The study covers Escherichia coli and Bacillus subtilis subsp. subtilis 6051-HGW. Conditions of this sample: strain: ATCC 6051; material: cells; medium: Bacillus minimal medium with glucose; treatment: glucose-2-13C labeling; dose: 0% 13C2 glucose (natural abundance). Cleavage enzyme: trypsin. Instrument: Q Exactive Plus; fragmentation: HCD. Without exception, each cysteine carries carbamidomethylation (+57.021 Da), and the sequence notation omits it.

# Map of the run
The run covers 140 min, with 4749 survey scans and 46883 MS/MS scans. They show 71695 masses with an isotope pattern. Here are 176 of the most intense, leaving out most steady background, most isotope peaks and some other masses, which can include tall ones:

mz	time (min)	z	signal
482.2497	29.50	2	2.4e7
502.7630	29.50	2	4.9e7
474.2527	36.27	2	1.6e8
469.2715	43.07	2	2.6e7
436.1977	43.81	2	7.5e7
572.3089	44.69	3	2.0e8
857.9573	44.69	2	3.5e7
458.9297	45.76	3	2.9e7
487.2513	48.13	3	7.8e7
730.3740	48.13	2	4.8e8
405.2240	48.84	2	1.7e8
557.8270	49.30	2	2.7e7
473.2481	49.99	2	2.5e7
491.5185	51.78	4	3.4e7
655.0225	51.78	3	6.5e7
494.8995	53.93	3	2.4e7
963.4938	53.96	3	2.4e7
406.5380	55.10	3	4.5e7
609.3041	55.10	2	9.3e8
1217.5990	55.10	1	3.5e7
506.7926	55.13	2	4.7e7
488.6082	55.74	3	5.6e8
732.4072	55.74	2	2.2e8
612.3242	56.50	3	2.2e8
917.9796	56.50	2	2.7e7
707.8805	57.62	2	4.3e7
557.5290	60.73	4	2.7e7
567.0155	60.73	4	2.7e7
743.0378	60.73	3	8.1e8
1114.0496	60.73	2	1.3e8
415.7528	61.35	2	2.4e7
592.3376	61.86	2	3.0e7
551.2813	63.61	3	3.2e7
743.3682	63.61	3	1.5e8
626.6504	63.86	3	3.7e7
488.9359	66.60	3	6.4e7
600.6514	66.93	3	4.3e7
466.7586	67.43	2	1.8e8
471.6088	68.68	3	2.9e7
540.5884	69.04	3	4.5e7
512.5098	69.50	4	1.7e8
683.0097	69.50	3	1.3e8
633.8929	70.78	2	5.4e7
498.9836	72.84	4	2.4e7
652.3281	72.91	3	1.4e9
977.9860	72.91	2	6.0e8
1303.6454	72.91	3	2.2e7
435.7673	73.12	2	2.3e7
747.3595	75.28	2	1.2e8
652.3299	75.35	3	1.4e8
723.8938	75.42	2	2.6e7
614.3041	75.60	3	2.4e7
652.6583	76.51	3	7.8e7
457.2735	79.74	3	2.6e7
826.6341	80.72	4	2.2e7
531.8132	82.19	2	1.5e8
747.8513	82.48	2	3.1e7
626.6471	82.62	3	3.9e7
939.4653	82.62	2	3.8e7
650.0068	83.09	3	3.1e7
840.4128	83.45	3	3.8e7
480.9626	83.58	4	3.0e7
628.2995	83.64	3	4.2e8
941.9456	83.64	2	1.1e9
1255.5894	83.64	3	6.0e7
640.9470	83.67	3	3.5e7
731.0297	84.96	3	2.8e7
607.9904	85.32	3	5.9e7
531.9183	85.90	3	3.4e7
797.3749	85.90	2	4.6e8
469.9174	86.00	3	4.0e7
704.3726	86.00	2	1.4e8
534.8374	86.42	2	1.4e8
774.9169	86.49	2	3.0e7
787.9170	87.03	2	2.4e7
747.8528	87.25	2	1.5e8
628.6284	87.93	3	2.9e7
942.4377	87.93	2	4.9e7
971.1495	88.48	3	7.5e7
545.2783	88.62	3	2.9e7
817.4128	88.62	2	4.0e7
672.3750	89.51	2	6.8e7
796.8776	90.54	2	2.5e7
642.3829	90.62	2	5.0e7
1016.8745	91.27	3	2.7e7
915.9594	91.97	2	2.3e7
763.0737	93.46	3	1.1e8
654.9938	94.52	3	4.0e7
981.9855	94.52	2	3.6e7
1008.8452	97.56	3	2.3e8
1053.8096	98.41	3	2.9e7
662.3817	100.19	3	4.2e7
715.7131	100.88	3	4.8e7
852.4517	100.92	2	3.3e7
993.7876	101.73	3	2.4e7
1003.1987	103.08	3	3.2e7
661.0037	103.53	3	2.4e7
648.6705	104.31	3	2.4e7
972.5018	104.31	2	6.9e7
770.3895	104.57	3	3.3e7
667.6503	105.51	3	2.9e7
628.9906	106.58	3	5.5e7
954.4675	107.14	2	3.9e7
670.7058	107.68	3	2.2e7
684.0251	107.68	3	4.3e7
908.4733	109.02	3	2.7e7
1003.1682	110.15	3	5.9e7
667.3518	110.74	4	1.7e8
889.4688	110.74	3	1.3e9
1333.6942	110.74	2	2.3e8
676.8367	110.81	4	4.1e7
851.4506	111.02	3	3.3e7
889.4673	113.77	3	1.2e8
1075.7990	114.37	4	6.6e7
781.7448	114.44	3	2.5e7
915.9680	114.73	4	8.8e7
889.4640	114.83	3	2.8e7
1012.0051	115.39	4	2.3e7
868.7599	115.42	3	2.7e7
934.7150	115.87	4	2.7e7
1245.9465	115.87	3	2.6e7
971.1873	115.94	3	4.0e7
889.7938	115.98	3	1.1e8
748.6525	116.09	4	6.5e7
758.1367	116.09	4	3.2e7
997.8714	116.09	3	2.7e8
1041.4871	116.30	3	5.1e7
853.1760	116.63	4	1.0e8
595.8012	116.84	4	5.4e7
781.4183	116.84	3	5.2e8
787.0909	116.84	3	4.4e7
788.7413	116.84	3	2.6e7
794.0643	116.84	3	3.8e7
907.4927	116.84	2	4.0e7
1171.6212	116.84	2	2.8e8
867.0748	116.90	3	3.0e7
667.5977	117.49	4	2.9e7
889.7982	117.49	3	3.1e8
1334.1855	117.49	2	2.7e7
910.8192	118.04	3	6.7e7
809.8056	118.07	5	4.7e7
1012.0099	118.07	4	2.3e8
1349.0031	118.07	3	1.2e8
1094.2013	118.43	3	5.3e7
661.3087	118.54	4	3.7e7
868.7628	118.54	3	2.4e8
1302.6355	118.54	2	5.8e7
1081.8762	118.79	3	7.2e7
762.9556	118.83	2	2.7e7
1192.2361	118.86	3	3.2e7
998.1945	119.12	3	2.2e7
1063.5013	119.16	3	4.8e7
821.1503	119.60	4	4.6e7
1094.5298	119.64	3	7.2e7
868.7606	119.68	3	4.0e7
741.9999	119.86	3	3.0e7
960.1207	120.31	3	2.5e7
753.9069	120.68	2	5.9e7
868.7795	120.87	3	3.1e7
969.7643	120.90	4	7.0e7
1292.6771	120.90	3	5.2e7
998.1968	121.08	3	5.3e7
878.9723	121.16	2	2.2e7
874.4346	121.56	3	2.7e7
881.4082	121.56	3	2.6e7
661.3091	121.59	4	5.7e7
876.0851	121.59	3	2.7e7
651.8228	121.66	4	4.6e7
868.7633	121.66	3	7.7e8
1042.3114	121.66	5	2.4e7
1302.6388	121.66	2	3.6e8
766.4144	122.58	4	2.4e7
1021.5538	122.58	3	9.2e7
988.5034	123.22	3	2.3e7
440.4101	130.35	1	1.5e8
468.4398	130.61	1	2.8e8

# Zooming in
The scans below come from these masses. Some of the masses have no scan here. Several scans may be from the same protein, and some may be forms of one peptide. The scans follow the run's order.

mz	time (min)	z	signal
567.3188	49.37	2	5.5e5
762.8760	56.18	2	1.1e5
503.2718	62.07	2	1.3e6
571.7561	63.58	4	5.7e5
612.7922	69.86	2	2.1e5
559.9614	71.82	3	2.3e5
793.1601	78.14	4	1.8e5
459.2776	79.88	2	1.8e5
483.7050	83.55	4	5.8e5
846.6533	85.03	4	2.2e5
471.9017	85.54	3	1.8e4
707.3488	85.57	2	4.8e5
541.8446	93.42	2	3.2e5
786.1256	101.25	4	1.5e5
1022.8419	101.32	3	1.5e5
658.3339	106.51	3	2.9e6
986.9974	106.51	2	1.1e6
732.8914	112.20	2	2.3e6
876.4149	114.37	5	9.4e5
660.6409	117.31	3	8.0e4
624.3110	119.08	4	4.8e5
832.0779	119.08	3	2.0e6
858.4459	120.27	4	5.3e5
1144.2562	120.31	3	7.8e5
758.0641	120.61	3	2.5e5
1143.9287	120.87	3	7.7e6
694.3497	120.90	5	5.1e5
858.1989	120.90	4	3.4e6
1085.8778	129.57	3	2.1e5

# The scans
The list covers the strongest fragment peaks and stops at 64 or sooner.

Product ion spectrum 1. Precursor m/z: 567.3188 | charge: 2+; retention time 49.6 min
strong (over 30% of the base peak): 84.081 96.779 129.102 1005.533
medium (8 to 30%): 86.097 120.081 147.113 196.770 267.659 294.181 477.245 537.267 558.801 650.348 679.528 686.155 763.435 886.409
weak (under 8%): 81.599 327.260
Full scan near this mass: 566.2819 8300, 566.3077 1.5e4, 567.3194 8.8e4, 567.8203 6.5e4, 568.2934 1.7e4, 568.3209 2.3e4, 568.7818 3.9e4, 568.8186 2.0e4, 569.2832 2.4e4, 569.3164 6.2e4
Candidate sequences: {"KNQLINEFK": "99%"}
Ion assignments:
- 147.113: y1 +K
- 294.181: y2 +F
- 537.267: y4 +NE
- 650.348: y5 +I
- 763.435: y6 +L
- 1005.533: y8 +NQ
- 129.102: y1-18
- 558.801: prec-17^2
- 84.081: immonium K-17
- 86.097: immonium L/I
- 120.081: immonium F

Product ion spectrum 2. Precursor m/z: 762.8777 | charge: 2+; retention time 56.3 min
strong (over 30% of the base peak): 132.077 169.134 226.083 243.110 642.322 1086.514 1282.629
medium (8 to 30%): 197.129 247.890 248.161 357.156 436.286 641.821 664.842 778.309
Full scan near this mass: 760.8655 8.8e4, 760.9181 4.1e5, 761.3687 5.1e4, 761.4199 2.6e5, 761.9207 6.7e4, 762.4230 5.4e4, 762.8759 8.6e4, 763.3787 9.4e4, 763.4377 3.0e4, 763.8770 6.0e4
Candidate sequences: {"NQPVGGFNYATQTK": "60%", "something unlisted": "40%"}
Ion assignments:
- 248.161: y2 +TK
- 1086.514: y10
- 1282.629: y12 +PV
- 641.821: y12^2
- 243.110: b2 +NQ
- 226.083: b2-17
- 169.134: internal PV-28
- 197.129: internal PV
- 642.322: y12^2 isotope

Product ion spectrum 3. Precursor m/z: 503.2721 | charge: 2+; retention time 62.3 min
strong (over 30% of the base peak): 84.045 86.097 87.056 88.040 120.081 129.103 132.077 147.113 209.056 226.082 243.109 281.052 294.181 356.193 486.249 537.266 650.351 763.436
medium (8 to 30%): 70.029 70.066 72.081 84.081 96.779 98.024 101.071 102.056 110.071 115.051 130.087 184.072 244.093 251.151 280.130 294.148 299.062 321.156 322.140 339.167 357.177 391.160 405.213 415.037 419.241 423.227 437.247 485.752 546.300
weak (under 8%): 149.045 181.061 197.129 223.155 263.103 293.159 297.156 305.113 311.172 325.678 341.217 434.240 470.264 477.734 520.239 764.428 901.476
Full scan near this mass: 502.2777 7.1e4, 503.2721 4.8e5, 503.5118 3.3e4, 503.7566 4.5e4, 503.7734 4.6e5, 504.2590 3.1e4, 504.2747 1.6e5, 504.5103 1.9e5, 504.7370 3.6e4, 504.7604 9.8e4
Compared with scan 1, this peptide measures about 128.09 Da lighter. Shared peaks include scan 1's y1, y2, y4, y5 and y6.
Candidate sequences: {"NQLINEFK": "99%"}
Ion assignments:
- 147.113: y1 +K
- 294.181: y2 +F
- 423.227: y3 +E
- 537.266: y4 +N
- 650.351: y5 +I
- 325.678: y5^2
- 763.436: y6 +L
- 243.109: b2 +NQ
- 356.193: b3 +L
- 129.103: y1-18
- 130.087: y1-17
- 405.213: y3-18
- 520.239: y4-17
- 437.247: y7-18^2
- 226.082: b2-17
- 339.167: b3-17
- 87.056: a1
- 244.093: internal NE
- 341.217: internal LIN
- 357.177: internal INE
- 391.160: internal NEF
- 470.264: internal LINE
- 84.045: immonium E-18
- 84.081: immonium K-17
- 86.097: immonium L/I
- 101.071: immonium Q
- 102.056: immonium E
- 120.081: immonium F

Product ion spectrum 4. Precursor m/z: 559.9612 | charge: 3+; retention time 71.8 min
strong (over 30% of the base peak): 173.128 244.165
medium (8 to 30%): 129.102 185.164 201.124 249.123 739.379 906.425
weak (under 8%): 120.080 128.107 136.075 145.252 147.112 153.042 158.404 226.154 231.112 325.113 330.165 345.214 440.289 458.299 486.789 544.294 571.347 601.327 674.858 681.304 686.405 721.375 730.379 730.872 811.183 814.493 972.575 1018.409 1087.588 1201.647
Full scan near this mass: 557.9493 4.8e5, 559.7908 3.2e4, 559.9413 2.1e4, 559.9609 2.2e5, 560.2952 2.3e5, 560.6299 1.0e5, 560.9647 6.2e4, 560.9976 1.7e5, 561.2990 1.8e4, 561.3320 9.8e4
Candidate sequences: {"SIEFNDGTKLDLTPK": "99%"}
Ion assignments:
- 147.112: y1 +K
- 244.165: y2 +P
- 345.214: y3 +T
- 458.299: y4 +L
- 686.405: y6 +LD
- 814.493: y7 +K
- 972.575: y9 +GT
- 486.789: y9^2
- 1087.588: y10 +D
- 544.294: y10^2
- 1201.647: y11 +N
- 601.327: y11^2
- 674.858: y12^2 +F
- 739.379: y13^2 +E
- 201.124: b2 +SI
- 330.165: b3 +E
- 129.102: y1-18
- 226.154: y2-18
- 440.289: y4-18
- 730.379: y13-18^2
- 730.872: y13-17^2
- 173.128: a2
- 120.080: immonium F

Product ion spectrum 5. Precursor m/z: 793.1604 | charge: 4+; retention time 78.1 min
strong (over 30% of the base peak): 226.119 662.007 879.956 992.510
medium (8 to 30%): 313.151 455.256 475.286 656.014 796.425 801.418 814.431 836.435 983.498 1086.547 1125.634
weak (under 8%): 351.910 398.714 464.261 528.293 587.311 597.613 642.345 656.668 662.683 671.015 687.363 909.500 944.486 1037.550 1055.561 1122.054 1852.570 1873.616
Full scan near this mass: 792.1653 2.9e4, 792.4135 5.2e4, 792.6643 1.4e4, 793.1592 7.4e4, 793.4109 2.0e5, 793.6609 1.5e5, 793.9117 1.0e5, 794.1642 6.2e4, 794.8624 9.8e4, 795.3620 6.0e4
Candidate sequences: {"LTVEQAATLAGMPQSPTAYNPVKNPDKAEK": "90%"}
Ion assignments:
- 475.286: y4
- 687.363: y6 +PD
- 801.418: y7 +N
- 1125.634: y10 +PVK
- 836.435: y15^2
- 879.956: y16^2 +S
- 992.510: y18^2 +PQ
- 662.007: y18^3
- 1086.547: y20^2 +GM
- 1122.054: y21^2 +A
- 642.345: b6
- 814.431: b8 +AT
- 1055.561: b11 +LAG
- 983.498: y18-18^2
- 796.425: b8-18
- 909.500: b9-18
- 1037.550: b11-18
- 226.119: internal PQ
- 313.151: internal PQS

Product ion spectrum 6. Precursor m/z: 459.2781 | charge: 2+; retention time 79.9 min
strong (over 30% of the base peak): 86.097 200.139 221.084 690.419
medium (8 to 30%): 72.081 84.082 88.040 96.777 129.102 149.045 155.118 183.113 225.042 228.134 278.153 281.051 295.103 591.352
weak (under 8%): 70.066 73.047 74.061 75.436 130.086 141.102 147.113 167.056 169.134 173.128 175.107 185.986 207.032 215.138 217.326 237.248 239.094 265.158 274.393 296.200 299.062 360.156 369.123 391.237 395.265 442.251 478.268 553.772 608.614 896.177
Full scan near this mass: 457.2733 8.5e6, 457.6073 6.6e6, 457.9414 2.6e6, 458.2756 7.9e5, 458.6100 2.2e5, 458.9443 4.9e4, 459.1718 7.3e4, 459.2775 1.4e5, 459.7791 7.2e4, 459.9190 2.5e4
Candidate sequences: {"NIVLSLMK": "99%"}
Ion assignments:
- 147.113: y1 +K
- 278.153: y2 +M
- 391.237: y3 +L
- 478.268: y4 +S
- 591.352: y5 +L
- 690.419: y6 +V
- 228.134: b2 +NI
- 129.102: y1-18
- 130.086: y1-17
- 200.139: a2
- 72.081: immonium V
- 84.082: immonium K-17
- 86.097: immonium L/I

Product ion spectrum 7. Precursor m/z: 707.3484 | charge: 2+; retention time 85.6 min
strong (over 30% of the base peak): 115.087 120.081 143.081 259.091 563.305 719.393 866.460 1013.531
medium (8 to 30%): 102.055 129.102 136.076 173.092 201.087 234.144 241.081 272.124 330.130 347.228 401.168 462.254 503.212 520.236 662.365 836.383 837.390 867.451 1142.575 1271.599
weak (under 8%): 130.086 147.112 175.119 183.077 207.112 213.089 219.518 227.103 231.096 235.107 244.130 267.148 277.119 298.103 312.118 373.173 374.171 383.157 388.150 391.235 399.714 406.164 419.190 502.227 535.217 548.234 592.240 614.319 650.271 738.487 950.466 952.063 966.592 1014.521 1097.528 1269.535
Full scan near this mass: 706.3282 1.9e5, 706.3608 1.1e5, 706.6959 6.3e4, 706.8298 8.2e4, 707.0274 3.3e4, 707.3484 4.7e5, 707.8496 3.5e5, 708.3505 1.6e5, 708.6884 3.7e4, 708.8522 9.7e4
Candidate sequences: {"AAEEFFGVTDLSK": "99%"}
Ion assignments:
- 147.112: y1 +K
- 234.144: y2 +S
- 347.228: y3 +L
- 462.254: y4 +D
- 563.305: y5 +T
- 662.365: y6 +V
- 719.393: y7 +G
- 866.460: y8 +F
- 1013.531: y9 +F
- 1142.575: y10 +E
- 143.081: b2 +AA
- 272.124: b3 +E
- 401.168: b4 +E
- 548.234: b5 +F
- 129.102: y1-18
- 130.086: y1-17
- 383.157: b4-18
- 115.087: a2
- 244.130: a3
- 373.173: a4
- 520.236: a5
- 173.092: internal AE-28
- 183.077: internal AE-18
- 201.087: internal AE
- 231.096: internal EE-28
- 241.081: internal EE-18
- 259.091: internal EE
- 277.119: internal EF
- 312.118: internal AEE-18
- 330.130: internal AEE
- 102.055: immonium E
- 120.081: immonium F

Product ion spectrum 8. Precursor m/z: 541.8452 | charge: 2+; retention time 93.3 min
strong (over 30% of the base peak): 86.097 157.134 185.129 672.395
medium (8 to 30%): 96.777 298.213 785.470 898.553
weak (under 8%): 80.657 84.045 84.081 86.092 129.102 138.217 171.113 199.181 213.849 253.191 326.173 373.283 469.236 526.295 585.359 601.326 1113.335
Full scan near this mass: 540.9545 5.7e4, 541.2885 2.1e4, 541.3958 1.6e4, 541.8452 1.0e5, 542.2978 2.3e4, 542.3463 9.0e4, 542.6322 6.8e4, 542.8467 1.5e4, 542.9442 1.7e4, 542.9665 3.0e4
Candidate sequences: {"IALLSPDLLK": "99%"}
Ion assignments:
- 373.283: y3 +LLK
- 585.359: y5 +PD
- 672.395: y6 +S
- 785.470: y7 +L
- 898.553: y8 +L
- 185.129: b2 +IA
- 298.213: b3 +L
- 129.102: y1-18
- 157.134: a2
- 326.173: internal PDL
- 84.081: immonium K-17
- 86.097: immonium L/I

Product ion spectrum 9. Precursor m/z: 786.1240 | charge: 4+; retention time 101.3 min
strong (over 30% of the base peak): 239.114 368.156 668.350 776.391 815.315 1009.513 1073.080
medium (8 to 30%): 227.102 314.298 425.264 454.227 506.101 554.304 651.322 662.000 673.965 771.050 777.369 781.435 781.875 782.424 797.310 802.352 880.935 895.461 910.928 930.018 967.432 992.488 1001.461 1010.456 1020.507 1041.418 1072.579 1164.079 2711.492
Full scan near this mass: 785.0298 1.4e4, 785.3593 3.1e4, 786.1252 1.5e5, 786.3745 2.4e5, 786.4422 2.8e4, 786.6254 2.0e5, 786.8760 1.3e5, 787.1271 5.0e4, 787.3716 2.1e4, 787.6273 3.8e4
Candidate sequences: {"THESDTGSPEVQIAILTDSINNLNEHLR with a calcium ion in place of two protons (+37.947 Da); the site is not settled": "40%", "something unlisted": "60%"}
Ion assignments:
- 425.264: y3 +HLR
- 554.304: y4 +E
- 668.350: y5 +N
- 781.435: y6 +L
- 895.461: y7 +N
- 1009.513: y8 +N
- 880.935: y15^2
- 1164.079: y20^2
- 776.391: y20^3
- 239.114: b2 +TH
- 368.156: b3 +E
- 815.315: b8
- 1041.418: b10 +PE
- 1010.456: b19^2
- 651.322: y5-17
- 992.488: y8-17
- 797.310: b8-18
- 781.875: prec-17^4
- 227.102: internal PE
- 454.227: internal PEVQ

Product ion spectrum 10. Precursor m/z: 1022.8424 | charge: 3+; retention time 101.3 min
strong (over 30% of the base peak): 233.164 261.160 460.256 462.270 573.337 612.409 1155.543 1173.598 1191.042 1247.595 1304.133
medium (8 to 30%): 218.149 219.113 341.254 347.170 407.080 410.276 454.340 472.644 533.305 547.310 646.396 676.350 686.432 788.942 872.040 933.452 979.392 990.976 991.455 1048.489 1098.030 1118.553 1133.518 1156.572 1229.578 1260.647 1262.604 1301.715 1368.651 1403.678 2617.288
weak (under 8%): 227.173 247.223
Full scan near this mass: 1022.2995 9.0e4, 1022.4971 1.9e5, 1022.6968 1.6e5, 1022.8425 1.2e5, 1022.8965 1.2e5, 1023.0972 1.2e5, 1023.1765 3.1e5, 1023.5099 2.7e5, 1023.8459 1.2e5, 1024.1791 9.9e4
Candidate sequences: {"IFAQLIADVDDGSGSFEKPDSVVEATVEK": "90%"}
Ion assignments:
- 547.310: y5
- 676.350: y6 +E
- 1173.598: y11
- 1301.715: y12 +K
- 933.452: y18^2
- 990.976: y19^2 +D
- 1048.489: y20^2 +D
- 1098.030: y21^2 +V
- 1155.543: y22^2 +D
- 1191.042: y23^2 +A
- 1247.595: y24^2 +I
- 1304.133: y25^2 +L
- 1403.678: y27^2 +AQ
- 261.160: b2 +IF
- 460.256: b4 +AQ
- 573.337: b5 +L
- 686.432: b6 +I
- 1156.572: y11-17
- 233.164: a2
- 219.113: internal FA
- 347.170: internal FAQ

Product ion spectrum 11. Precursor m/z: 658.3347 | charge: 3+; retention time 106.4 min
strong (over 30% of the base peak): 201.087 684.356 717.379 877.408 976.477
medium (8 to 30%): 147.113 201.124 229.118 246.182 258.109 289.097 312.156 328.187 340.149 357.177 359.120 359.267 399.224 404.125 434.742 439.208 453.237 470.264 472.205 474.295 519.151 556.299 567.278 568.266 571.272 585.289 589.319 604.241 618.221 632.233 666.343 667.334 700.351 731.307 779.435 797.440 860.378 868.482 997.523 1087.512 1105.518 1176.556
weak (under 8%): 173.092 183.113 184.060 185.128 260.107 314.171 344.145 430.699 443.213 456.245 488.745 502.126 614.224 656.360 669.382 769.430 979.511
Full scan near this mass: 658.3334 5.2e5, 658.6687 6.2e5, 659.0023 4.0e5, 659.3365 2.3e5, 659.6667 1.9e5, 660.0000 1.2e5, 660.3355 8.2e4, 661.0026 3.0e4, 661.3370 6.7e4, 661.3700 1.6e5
Candidate sequences: {"QEVLDVLAEVCQDDIVK": "99%"}
Ion assignments:
- 147.113: y1 +K
- 246.182: y2 +V
- 359.267: y3 +I
- 474.295: y4 +D
- 589.319: y5 +D
- 717.379: y6 +Q
- 877.408: y7 +C
- 439.208: y7^2
- 976.477: y8 +V
- 488.745: y8^2
- 1105.518: y9 +E
- 1176.556: y10 +A
- 258.109: b2 +QE
- 357.177: b3 +V
- 470.264: b4 +L
- 585.289: b5 +D
- 684.356: b6 +V
- 797.440: b7 +L
- 868.482: b8 +A
- 997.523: b9 +E
- 700.351: y6-17
- 860.378: y7-17
- 430.699: y7-17^2
- 1087.512: y9-18
- 340.149: b3-17
- 453.237: b4-17
- 567.278: b5-18
- 568.266: b5-17
- 666.343: b6-18
- 667.334: b6-17
- 779.435: b7-18
- 979.511: b9-18
- 656.360: a6
- 173.092: internal AE-28
- 185.128: internal LA
- 201.087: internal AE
- 201.124: internal EV-28
- 229.118: internal EV
- 260.107: internal VC
- 289.097: internal CQ
- 314.171: internal LAE
- 328.187: internal VLD
- 344.145: internal DDI
- 359.120: internal QDD
- 399.224: internal DVLA
- 404.125: internal CQD
- 443.213: internal DDIV
- 472.205: internal QDDI
- 519.151: internal CQDD

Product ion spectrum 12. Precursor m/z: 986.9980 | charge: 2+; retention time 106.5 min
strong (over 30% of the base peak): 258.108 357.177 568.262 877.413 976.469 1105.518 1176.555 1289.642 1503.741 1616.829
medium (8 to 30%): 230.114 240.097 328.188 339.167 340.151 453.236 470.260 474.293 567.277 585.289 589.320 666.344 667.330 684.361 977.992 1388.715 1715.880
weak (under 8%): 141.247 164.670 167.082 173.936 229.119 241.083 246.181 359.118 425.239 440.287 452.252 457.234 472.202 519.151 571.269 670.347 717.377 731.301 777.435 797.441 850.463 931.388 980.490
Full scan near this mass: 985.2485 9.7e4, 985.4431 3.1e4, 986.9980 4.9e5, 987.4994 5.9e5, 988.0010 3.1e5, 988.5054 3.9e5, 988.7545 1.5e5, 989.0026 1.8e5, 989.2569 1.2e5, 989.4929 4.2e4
Same neutral mass as scan 11, in a different charge state and at about the same time. Shared peaks include that scan's y2, y4, y5, y6, y7, y8, y9 and y10.
Candidate sequences: {"QEVLDVLAEVCQDDIVK": "99%"}
Ion assignments:
- 246.181: y2 +VK
- 474.293: y4 +DI
- 589.320: y5 +D
- 717.377: y6 +Q
- 877.413: y7 +C
- 976.469: y8 +V
- 1105.518: y9 +E
- 1176.555: y10 +A
- 1289.642: y11 +L
- 1388.715: y12 +V
- 1503.741: y13 +D
- 1616.829: y14 +L
- 1715.880: y15 +V
- 258.108: b2 +QE
- 357.177: b3 +V
- 470.260: b4 +L
- 585.289: b5 +D
- 684.361: b6 +V
- 797.441: b7 +L
- 240.097: b2-18
- 241.083: b2-17
- 339.167: b3-18
- 340.151: b3-17
- 452.252: b4-18
- 453.236: b4-17
- 567.277: b5-18
- 568.262: b5-17
- 666.344: b6-18
- 667.330: b6-17
- 850.463: b8-18
- 980.490: b9-17
- 230.114: a2
- 977.992: prec-18^2
- 229.119: internal EV
- 328.188: internal VLD
- 359.118: internal QDD
- 472.202: internal QDDI
- 519.151: internal CQDD

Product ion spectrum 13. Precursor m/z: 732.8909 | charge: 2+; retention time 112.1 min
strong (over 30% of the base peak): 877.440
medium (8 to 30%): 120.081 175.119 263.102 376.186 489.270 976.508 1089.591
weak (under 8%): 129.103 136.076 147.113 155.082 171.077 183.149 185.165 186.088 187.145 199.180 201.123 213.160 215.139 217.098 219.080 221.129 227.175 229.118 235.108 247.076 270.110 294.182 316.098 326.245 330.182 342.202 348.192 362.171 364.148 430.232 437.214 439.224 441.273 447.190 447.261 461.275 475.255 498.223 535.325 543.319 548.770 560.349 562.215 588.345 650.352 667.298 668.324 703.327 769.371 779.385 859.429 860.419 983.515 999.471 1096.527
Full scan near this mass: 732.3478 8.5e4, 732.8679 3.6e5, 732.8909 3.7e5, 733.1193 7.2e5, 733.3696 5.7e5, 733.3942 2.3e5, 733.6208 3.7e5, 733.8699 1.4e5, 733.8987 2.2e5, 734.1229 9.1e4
Candidate sequences: {"FDILVPITEFDR": "99%"}
Ion assignments:
- 175.119: y1 +R
- 437.214: y3 +FD
- 667.298: y5 +TE
- 877.440: y7 +PI
- 439.224: y7^2
- 976.508: y8 +V
- 1089.591: y9 +L
- 263.102: b2 +FD
- 376.186: b3 +I
- 489.270: b4 +L
- 859.429: y7-18
- 860.419: y7-17
- 650.352: y11-18^2
- 235.108: a2
- 348.192: a3
- 461.275: a4
- 185.165: internal LV-28
- 187.145: internal IT-28
- 199.180: internal IL-28
- 201.123: internal DI-28
- 213.160: internal LV
- 215.139: internal IT
- 227.175: internal IL
- 229.118: internal DI
- 326.245: internal ILV
- 342.202: internal DIL
- 441.273: internal DILV
- 703.327: internal PITEFD
- 120.081: immonium F

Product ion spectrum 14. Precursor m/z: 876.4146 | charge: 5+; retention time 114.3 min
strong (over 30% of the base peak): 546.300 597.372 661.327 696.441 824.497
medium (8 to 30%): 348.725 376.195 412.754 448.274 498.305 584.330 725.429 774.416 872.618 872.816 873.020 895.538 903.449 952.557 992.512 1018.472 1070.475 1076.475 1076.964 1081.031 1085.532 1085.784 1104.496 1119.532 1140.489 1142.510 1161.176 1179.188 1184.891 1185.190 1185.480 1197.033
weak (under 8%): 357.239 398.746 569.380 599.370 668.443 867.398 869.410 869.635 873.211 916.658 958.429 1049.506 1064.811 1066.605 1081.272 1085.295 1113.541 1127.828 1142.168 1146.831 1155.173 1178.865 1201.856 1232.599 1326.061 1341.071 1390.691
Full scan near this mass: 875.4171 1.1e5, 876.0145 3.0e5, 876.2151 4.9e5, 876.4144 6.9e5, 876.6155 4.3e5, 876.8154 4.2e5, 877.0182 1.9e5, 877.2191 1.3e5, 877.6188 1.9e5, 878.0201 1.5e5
Candidate sequences: no reliable match

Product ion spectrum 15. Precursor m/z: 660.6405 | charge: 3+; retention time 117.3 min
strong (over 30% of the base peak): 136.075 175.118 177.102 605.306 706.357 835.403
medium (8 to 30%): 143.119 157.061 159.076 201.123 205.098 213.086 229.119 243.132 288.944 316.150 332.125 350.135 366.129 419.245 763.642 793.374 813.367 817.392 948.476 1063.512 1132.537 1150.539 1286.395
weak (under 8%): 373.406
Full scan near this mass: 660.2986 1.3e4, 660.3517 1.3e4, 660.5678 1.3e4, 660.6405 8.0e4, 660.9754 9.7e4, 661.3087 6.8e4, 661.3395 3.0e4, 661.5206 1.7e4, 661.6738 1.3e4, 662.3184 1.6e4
Candidate sequences: {"GFFSDLYSDLETGEMIR": "99%"}
Ion assignments:
- 175.118: y1 +R
- 419.245: y3 +MI
- 605.306: y5 +GE
- 706.357: y6 +T
- 835.403: y7 +E
- 948.476: y8 +L
- 1063.512: y9 +D
- 1150.539: y10 +S
- 205.098: b2 +GF
- 817.392: y7-18
- 1132.537: y10-18
- 177.102: a2
- 159.076: internal TG
- 201.123: internal DL-28
- 229.119: internal DL
- 243.132: internal LE
- 316.150: internal SDL
- 332.125: internal FSD-18
- 350.135: internal FSD
- 366.129: internal YSD
- 136.075: immonium Y

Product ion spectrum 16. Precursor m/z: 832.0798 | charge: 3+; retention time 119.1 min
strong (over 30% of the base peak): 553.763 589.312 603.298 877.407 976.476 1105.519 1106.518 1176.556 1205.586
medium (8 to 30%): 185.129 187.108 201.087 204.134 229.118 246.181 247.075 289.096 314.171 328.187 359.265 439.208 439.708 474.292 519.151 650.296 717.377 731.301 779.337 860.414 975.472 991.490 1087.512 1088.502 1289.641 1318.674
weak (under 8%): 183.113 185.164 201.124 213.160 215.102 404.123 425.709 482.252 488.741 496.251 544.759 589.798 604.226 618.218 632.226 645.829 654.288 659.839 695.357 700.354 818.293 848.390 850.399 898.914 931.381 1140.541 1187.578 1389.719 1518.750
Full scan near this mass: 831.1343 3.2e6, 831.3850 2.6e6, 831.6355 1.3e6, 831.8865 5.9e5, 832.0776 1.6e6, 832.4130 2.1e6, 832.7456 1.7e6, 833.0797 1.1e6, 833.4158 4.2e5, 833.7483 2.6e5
Relative to scan 11, the neutral mass is about 521.24 Da heavier. The peaks in common include that scan's y4, y6, y7, y7^2, y8, y8^2, y9 and y10. Moved by the same mass: that scan's b2 to 779.337 (b6 here), b4 to 991.490 (b8 here), b5 to 1106.518 (b9 here), b6 to 1205.586 (b10 here), b7 to 1318.674 (b11 here).
Candidate sequences: {"MDFKQEVLDVLAEVCQDDIVK": "99%"}
Ion assignments:
- 246.181: y2 +VK
- 359.265: y3 +I
- 474.292: y4 +D
- 717.377: y6 +QD
- 877.407: y7 +C
- 439.208: y7^2
- 976.476: y8 +V
- 488.741: y8^2
- 1105.519: y9 +E
- 1176.556: y10 +A
- 1289.641: y11 +L
- 247.075: b2 +MD
- 650.296: b5 +FKQ
- 779.337: b6 +E
- 439.708: b7^2 +V
- 991.490: b8 +L
- 496.251: b8^2
- 1106.518: b9 +D
- 553.763: b9^2
- 1205.586: b10 +V
- 603.298: b10^2
- 1318.674: b11 +L
- 659.839: b11^2
- 1389.719: b12 +A
- 695.357: b12^2
- 1518.750: b13 +E
- 700.354: y6-17
- 1087.512: y9-18
- 1088.502: b9-18
- 544.759: b9-18^2
- 1187.578: b10-18
- 185.129: internal LA
- 185.164: internal VL-28
- 187.108: internal DV-28
- 201.087: internal AE
- 201.124: internal EV-28
- 213.160: internal VL
- 215.102: internal DV
- 229.118: internal EV
- 289.096: internal CQ
- 314.171: internal LAE
- 328.187: internal VLD
- 404.123: internal CQD
- 519.151: internal CQDD

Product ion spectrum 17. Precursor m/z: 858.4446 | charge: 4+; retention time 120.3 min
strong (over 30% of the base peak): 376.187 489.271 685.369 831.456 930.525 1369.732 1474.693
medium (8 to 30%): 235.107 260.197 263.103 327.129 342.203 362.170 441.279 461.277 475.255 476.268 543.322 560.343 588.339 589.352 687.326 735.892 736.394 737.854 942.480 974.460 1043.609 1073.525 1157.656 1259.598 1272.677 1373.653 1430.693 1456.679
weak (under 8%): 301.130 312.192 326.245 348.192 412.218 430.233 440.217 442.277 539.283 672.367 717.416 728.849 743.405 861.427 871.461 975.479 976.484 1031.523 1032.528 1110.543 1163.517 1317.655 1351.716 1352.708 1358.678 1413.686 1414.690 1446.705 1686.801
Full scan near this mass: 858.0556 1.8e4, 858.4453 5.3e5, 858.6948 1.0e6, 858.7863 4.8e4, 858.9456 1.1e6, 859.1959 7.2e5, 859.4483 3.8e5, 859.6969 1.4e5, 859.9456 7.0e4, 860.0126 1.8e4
Against scan 13, this peptide measures about 1965.98 Da heavier. Recurring here: that scan's b2, b3 and b4.
Candidate sequences: {"FDILVPITEFDRDVWNTPN(deam)NIVNQLSELK": "90%", "FDILVPITEFDRDVWNTPNN(deam)IVNQLSELK": "10%"}
Ion assignments, assuming the first:
- 260.197: y2 +LK
- 476.268: y4 +SE
- 589.352: y5 +L
- 717.416: y6 +Q
- 831.456: y7 +N
- 930.525: y8 +V
- 1043.609: y9 +I
- 1157.656: y10 +N
- 1272.677: y11 +N(deam)
- 1369.732: y12 +P
- 685.369: y12^2
- 735.892: y13^2 +T
- 263.103: b2 +FD
- 376.187: b3 +I
- 489.271: b4 +L
- 588.339: b5 +V
- 1031.523: b17^2
- 1351.716: y12-18
- 1352.708: y12-17
- 235.107: a2
- 348.192: a3
- 461.277: a4
- 560.343: a5
- 301.130: internal WN
- 312.192: internal PIT
- 326.245: internal ILV
- 327.129: internal PN(deam)N
- 342.203: internal DIL
- 440.217: internal PN(deam)NI
- 539.283: internal PN(deam)NIV
- 736.394: y13^2 isotope

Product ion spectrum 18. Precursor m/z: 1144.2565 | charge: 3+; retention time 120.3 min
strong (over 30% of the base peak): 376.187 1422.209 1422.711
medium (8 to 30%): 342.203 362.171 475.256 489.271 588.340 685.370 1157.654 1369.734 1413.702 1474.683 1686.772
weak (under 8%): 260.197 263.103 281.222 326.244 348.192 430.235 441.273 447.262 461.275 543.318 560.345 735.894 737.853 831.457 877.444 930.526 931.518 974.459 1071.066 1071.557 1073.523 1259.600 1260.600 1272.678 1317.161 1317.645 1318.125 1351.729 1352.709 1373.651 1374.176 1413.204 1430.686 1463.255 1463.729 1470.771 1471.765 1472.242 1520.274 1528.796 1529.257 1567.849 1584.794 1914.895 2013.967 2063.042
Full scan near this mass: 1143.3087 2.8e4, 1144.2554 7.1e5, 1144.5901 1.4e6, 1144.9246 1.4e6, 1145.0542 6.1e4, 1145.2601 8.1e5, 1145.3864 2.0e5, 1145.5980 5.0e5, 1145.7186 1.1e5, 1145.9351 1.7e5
Same neutral mass as scan 17, at another charge and at about the same time. The peaks in common include that scan's y2, y7, y8, y10, y11, y12, y12^2 and y13^2.
Candidate sequences: {"FDILVPITEFDRDVWNTPN(deam)NIVNQLSELK": "90%", "FDILVPITEFDRDVWNTPNN(deam)IVNQLSELK": "5%"}
Ion assignments, assuming the first:
- 260.197: y2 +LK
- 831.457: y7
- 930.526: y8 +V
- 1157.654: y10 +NI
- 1272.678: y11 +N(deam)
- 1369.734: y12 +P
- 685.370: y12^2
- 1470.771: y13 +T
- 735.894: y13^2
- 1422.209: y24^2
- 263.103: b2 +FD
- 376.187: b3 +I
- 489.271: b4 +L
- 588.340: b5 +V
- 1351.729: y12-18
- 1352.709: y12-17
- 877.444: y15-17^2
- 1413.702: y24-17^2
- 1413.204: b24-17^2
- 348.192: a3
- 461.275: a4
- 560.345: a5
- 326.244: internal ILV
- 342.203: internal DIL
- 441.273: internal DILV
- 1422.711: y24^2 isotope

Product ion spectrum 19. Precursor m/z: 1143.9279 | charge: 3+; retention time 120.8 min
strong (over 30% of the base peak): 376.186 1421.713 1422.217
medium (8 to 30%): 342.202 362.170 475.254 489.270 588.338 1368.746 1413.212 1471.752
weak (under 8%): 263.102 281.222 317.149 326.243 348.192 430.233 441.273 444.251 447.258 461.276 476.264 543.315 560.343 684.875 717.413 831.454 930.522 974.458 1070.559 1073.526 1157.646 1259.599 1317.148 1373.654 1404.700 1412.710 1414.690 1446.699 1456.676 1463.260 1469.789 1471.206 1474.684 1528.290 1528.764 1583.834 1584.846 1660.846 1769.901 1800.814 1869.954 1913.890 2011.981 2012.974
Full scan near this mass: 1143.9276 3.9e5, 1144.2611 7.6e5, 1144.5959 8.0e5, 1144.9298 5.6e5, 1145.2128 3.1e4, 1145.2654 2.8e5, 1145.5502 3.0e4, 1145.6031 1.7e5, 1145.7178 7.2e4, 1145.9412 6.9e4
Against scan 18, the neutral mass is about 0.99 Da lighter. Shared peaks include scan 18's b2, b3, b4, b5, y7, y8 and y10. Shifted by that mass, divided by the ion's charge: that scan's y12 to 1368.746, y12^2 to 684.875, y13 to 1469.789, y24^2 to 1421.713.
Candidate sequences: {"FDILVPITEFDRDVWNTPNNIVNQLSELK": "99%"}
Ion assignments:
- 476.264: y4
- 717.413: y6 +QL
- 831.454: y7 +N
- 930.522: y8 +V
- 1157.646: y10 +NI
- 1368.746: y12 +PN
- 684.875: y12^2
- 1469.789: y13 +T
- 1583.834: y14 +N
- 1769.901: y15 +W
- 1070.559: y18^2 +RDV
- 1421.713: y24^2
- 263.102: b2 +FD
- 376.186: b3 +I
- 489.270: b4 +L
- 588.338: b5 +V
- 1660.846: b14
- 1413.212: y24-17^2
- 1412.710: b24-17^2
- 348.192: a3
- 461.276: a4
- 560.343: a5
- 326.243: internal ILV
- 342.202: internal DIL
- 1422.217: y24^2 isotope
- 1584.846: y14 isotope

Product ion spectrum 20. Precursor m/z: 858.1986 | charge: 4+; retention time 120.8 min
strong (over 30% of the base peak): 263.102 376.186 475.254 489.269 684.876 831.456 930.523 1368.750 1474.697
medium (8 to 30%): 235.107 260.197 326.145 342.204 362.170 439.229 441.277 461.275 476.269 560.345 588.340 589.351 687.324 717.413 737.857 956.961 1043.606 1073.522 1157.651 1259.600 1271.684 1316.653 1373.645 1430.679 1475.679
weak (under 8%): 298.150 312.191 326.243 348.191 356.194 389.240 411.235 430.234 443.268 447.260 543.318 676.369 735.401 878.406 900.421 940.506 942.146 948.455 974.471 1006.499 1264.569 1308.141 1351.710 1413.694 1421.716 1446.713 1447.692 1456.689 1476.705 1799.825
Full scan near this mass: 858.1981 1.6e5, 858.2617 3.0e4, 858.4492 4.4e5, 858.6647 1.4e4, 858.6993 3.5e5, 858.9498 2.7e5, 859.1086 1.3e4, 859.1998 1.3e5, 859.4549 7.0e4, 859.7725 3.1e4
The same neutral mass as scan 19, at another charge and at about the same time. The peaks in common include scan 19's y4, y6, y7, y8, y10, y12, y12^2 and y24^2.
Candidate sequences: {"FDILVPITEFDRDVWNTPNNIVNQLSELK": "99%"}
Ion assignments:
- 260.197: y2 +LK
- 389.240: y3 +E
- 476.269: y4 +S
- 589.351: y5 +L
- 717.413: y6 +Q
- 831.456: y7 +N
- 930.523: y8 +V
- 1043.606: y9 +I
- 1157.651: y10 +N
- 1271.684: y11 +N
- 1368.750: y12 +P
- 684.876: y12^2
- 735.401: y13^2 +T
- 1316.653: y22^2
- 1421.716: y24^2 +PI
- 263.102: b2 +FD
- 376.186: b3 +I
- 489.269: b4 +L
- 588.340: b5 +V
- 1351.710: y12-17
- 676.369: y12-17^2
- 1308.141: y22-17^2
- 235.107: a2
- 348.191: a3
- 461.275: a4
- 560.345: a5
- 312.191: internal PIT
- 326.145: internal PNN
- 326.243: internal ILV
- 342.204: internal DIL
- 356.194: internal NQL
- 439.229: internal PNNI

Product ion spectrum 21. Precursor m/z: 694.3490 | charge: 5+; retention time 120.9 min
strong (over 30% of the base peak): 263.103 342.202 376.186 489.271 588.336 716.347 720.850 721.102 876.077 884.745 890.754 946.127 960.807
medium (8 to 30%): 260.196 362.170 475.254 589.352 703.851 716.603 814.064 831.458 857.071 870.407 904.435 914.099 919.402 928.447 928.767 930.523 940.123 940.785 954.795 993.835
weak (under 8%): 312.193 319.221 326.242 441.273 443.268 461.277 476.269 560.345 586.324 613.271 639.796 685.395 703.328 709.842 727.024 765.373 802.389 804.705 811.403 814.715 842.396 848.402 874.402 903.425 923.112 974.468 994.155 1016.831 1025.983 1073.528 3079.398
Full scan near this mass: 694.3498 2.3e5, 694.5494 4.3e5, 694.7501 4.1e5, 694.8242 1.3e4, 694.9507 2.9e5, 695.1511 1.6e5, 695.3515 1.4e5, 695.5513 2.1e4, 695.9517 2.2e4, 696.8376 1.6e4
Candidate sequences: not identified

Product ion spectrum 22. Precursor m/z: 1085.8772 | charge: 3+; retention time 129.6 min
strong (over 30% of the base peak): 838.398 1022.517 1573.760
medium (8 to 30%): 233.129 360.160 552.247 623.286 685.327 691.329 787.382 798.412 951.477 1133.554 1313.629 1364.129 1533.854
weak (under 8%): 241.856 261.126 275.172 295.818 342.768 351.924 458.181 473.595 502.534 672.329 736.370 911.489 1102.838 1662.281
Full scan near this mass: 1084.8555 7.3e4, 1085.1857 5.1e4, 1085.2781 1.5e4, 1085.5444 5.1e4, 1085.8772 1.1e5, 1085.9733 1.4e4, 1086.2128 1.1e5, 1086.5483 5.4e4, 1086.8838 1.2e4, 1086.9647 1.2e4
Candidate sequences: {"MLDPLDILTNIDDVLPYYQAIFSAEEQK via the M+1 peak": "90%"}
Ion assignments:
- 275.172: y2 +QK
- 691.329: y6
- 838.398: y7 +F
- 951.477: y8 +I
- 1022.517: y9 +A
- 1313.629: y11 +YQ
- 1573.760: y13 +PY
- 787.382: y13^2
- 360.160: b3 +MLD
- 685.327: b6 +PLD
- 798.412: b7 +I
- 911.489: b8 +L
- 1133.554: y10-17
- 233.129: internal PY-28
- 261.126: internal PY
- 552.247: internal PYYQ
- 623.286: internal PYYQA
- 736.370: internal PYYQAI

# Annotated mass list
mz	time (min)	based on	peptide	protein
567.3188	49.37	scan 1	KNQLINEFK	rpsO
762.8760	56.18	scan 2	NQPVGGFNYATQTK (uncertain)	ponA, if the peptide is right
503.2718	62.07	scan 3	NQLINEFK	rpsO
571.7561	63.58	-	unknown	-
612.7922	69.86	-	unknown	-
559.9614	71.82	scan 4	SIEFNDGTKLDLTPK	ponA
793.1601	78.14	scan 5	LTVEQAATLAGMPQSPTAYNPVKNPDKAEK	ponA
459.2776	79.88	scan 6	NIVLSLMK	ponA
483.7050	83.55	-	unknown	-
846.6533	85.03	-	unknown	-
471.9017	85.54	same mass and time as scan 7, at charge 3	AAEEFFGVTDLSK	ponA
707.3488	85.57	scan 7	AAEEFFGVTDLSK	ponA
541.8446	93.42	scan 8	IALLSPDLLK	ykuI
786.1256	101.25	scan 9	THESDTGSPEVQIAILTDSINNLNEHLR + a calcium ion in place of two protons (+37.947 Da) (site open) (only a guess)	rpsO, if the peptide is right
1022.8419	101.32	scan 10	IFAQLIADVDDGSGSFEKPDSVVEATVEK	ponA
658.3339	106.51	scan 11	QEVLDVLAEVCQDDIVK	dltC
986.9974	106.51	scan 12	QEVLDVLAEVCQDDIVK	dltC
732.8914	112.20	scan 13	FDILVPITEFDR	dltC
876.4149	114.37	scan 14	unknown	-
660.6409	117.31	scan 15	GFFSDLYSDLETGEMIR	ykuI
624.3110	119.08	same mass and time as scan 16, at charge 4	MDFKQEVLDVLAEVCQDDIVK	dltC
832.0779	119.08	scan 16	MDFKQEVLDVLAEVCQDDIVK	dltC
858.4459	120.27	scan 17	FDILVPITEFDRDVWNTPN(deam)NIVNQLSELK (site uncertain)	dltC
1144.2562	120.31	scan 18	FDILVPITEFDRDVWNTPN(deam)NIVNQLSELK (site uncertain)	dltC
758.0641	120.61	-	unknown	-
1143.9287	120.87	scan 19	FDILVPITEFDRDVWNTPNNIVNQLSELK	dltC
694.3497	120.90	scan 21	unknown	-
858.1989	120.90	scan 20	FDILVPITEFDRDVWNTPNNIVNQLSELK	dltC
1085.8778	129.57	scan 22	MLDPLDILTNIDDVLPYYQAIFSAEEQK via the M+1 peak	ykuI

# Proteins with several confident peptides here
- Scans 1 and 3: 2 peptides of Small ribosomal subunit protein uS15 (rpsO, P21473). These scans cover residues 8-16 of its 89 residues. Scan 9 may belong here too.
- Scans 4, 5, 6, 7 and 10: 5 peptides of Penicillin-binding protein 1A/1B (ponA, P39793). These scans cover residues 208-250, 253-260, 520-534 and 635-663 of its 914 residues. Scan 2 may belong here too.
- Scans 8, 15 and 22: 3 peptides of Uncharacterized EAL-domain containing protein YkuI (ykuI, O35014). These scans cover residues 1-28, 164-173 and 363-379 of its 407 residues.
- Scans 11, 12, 13, 16, 17, 18, 19 and 20: 4 peptides of D-alanyl carrier protein (dltC, P39579). These scans cover residues 1-21 and 50-78 of its 78 residues.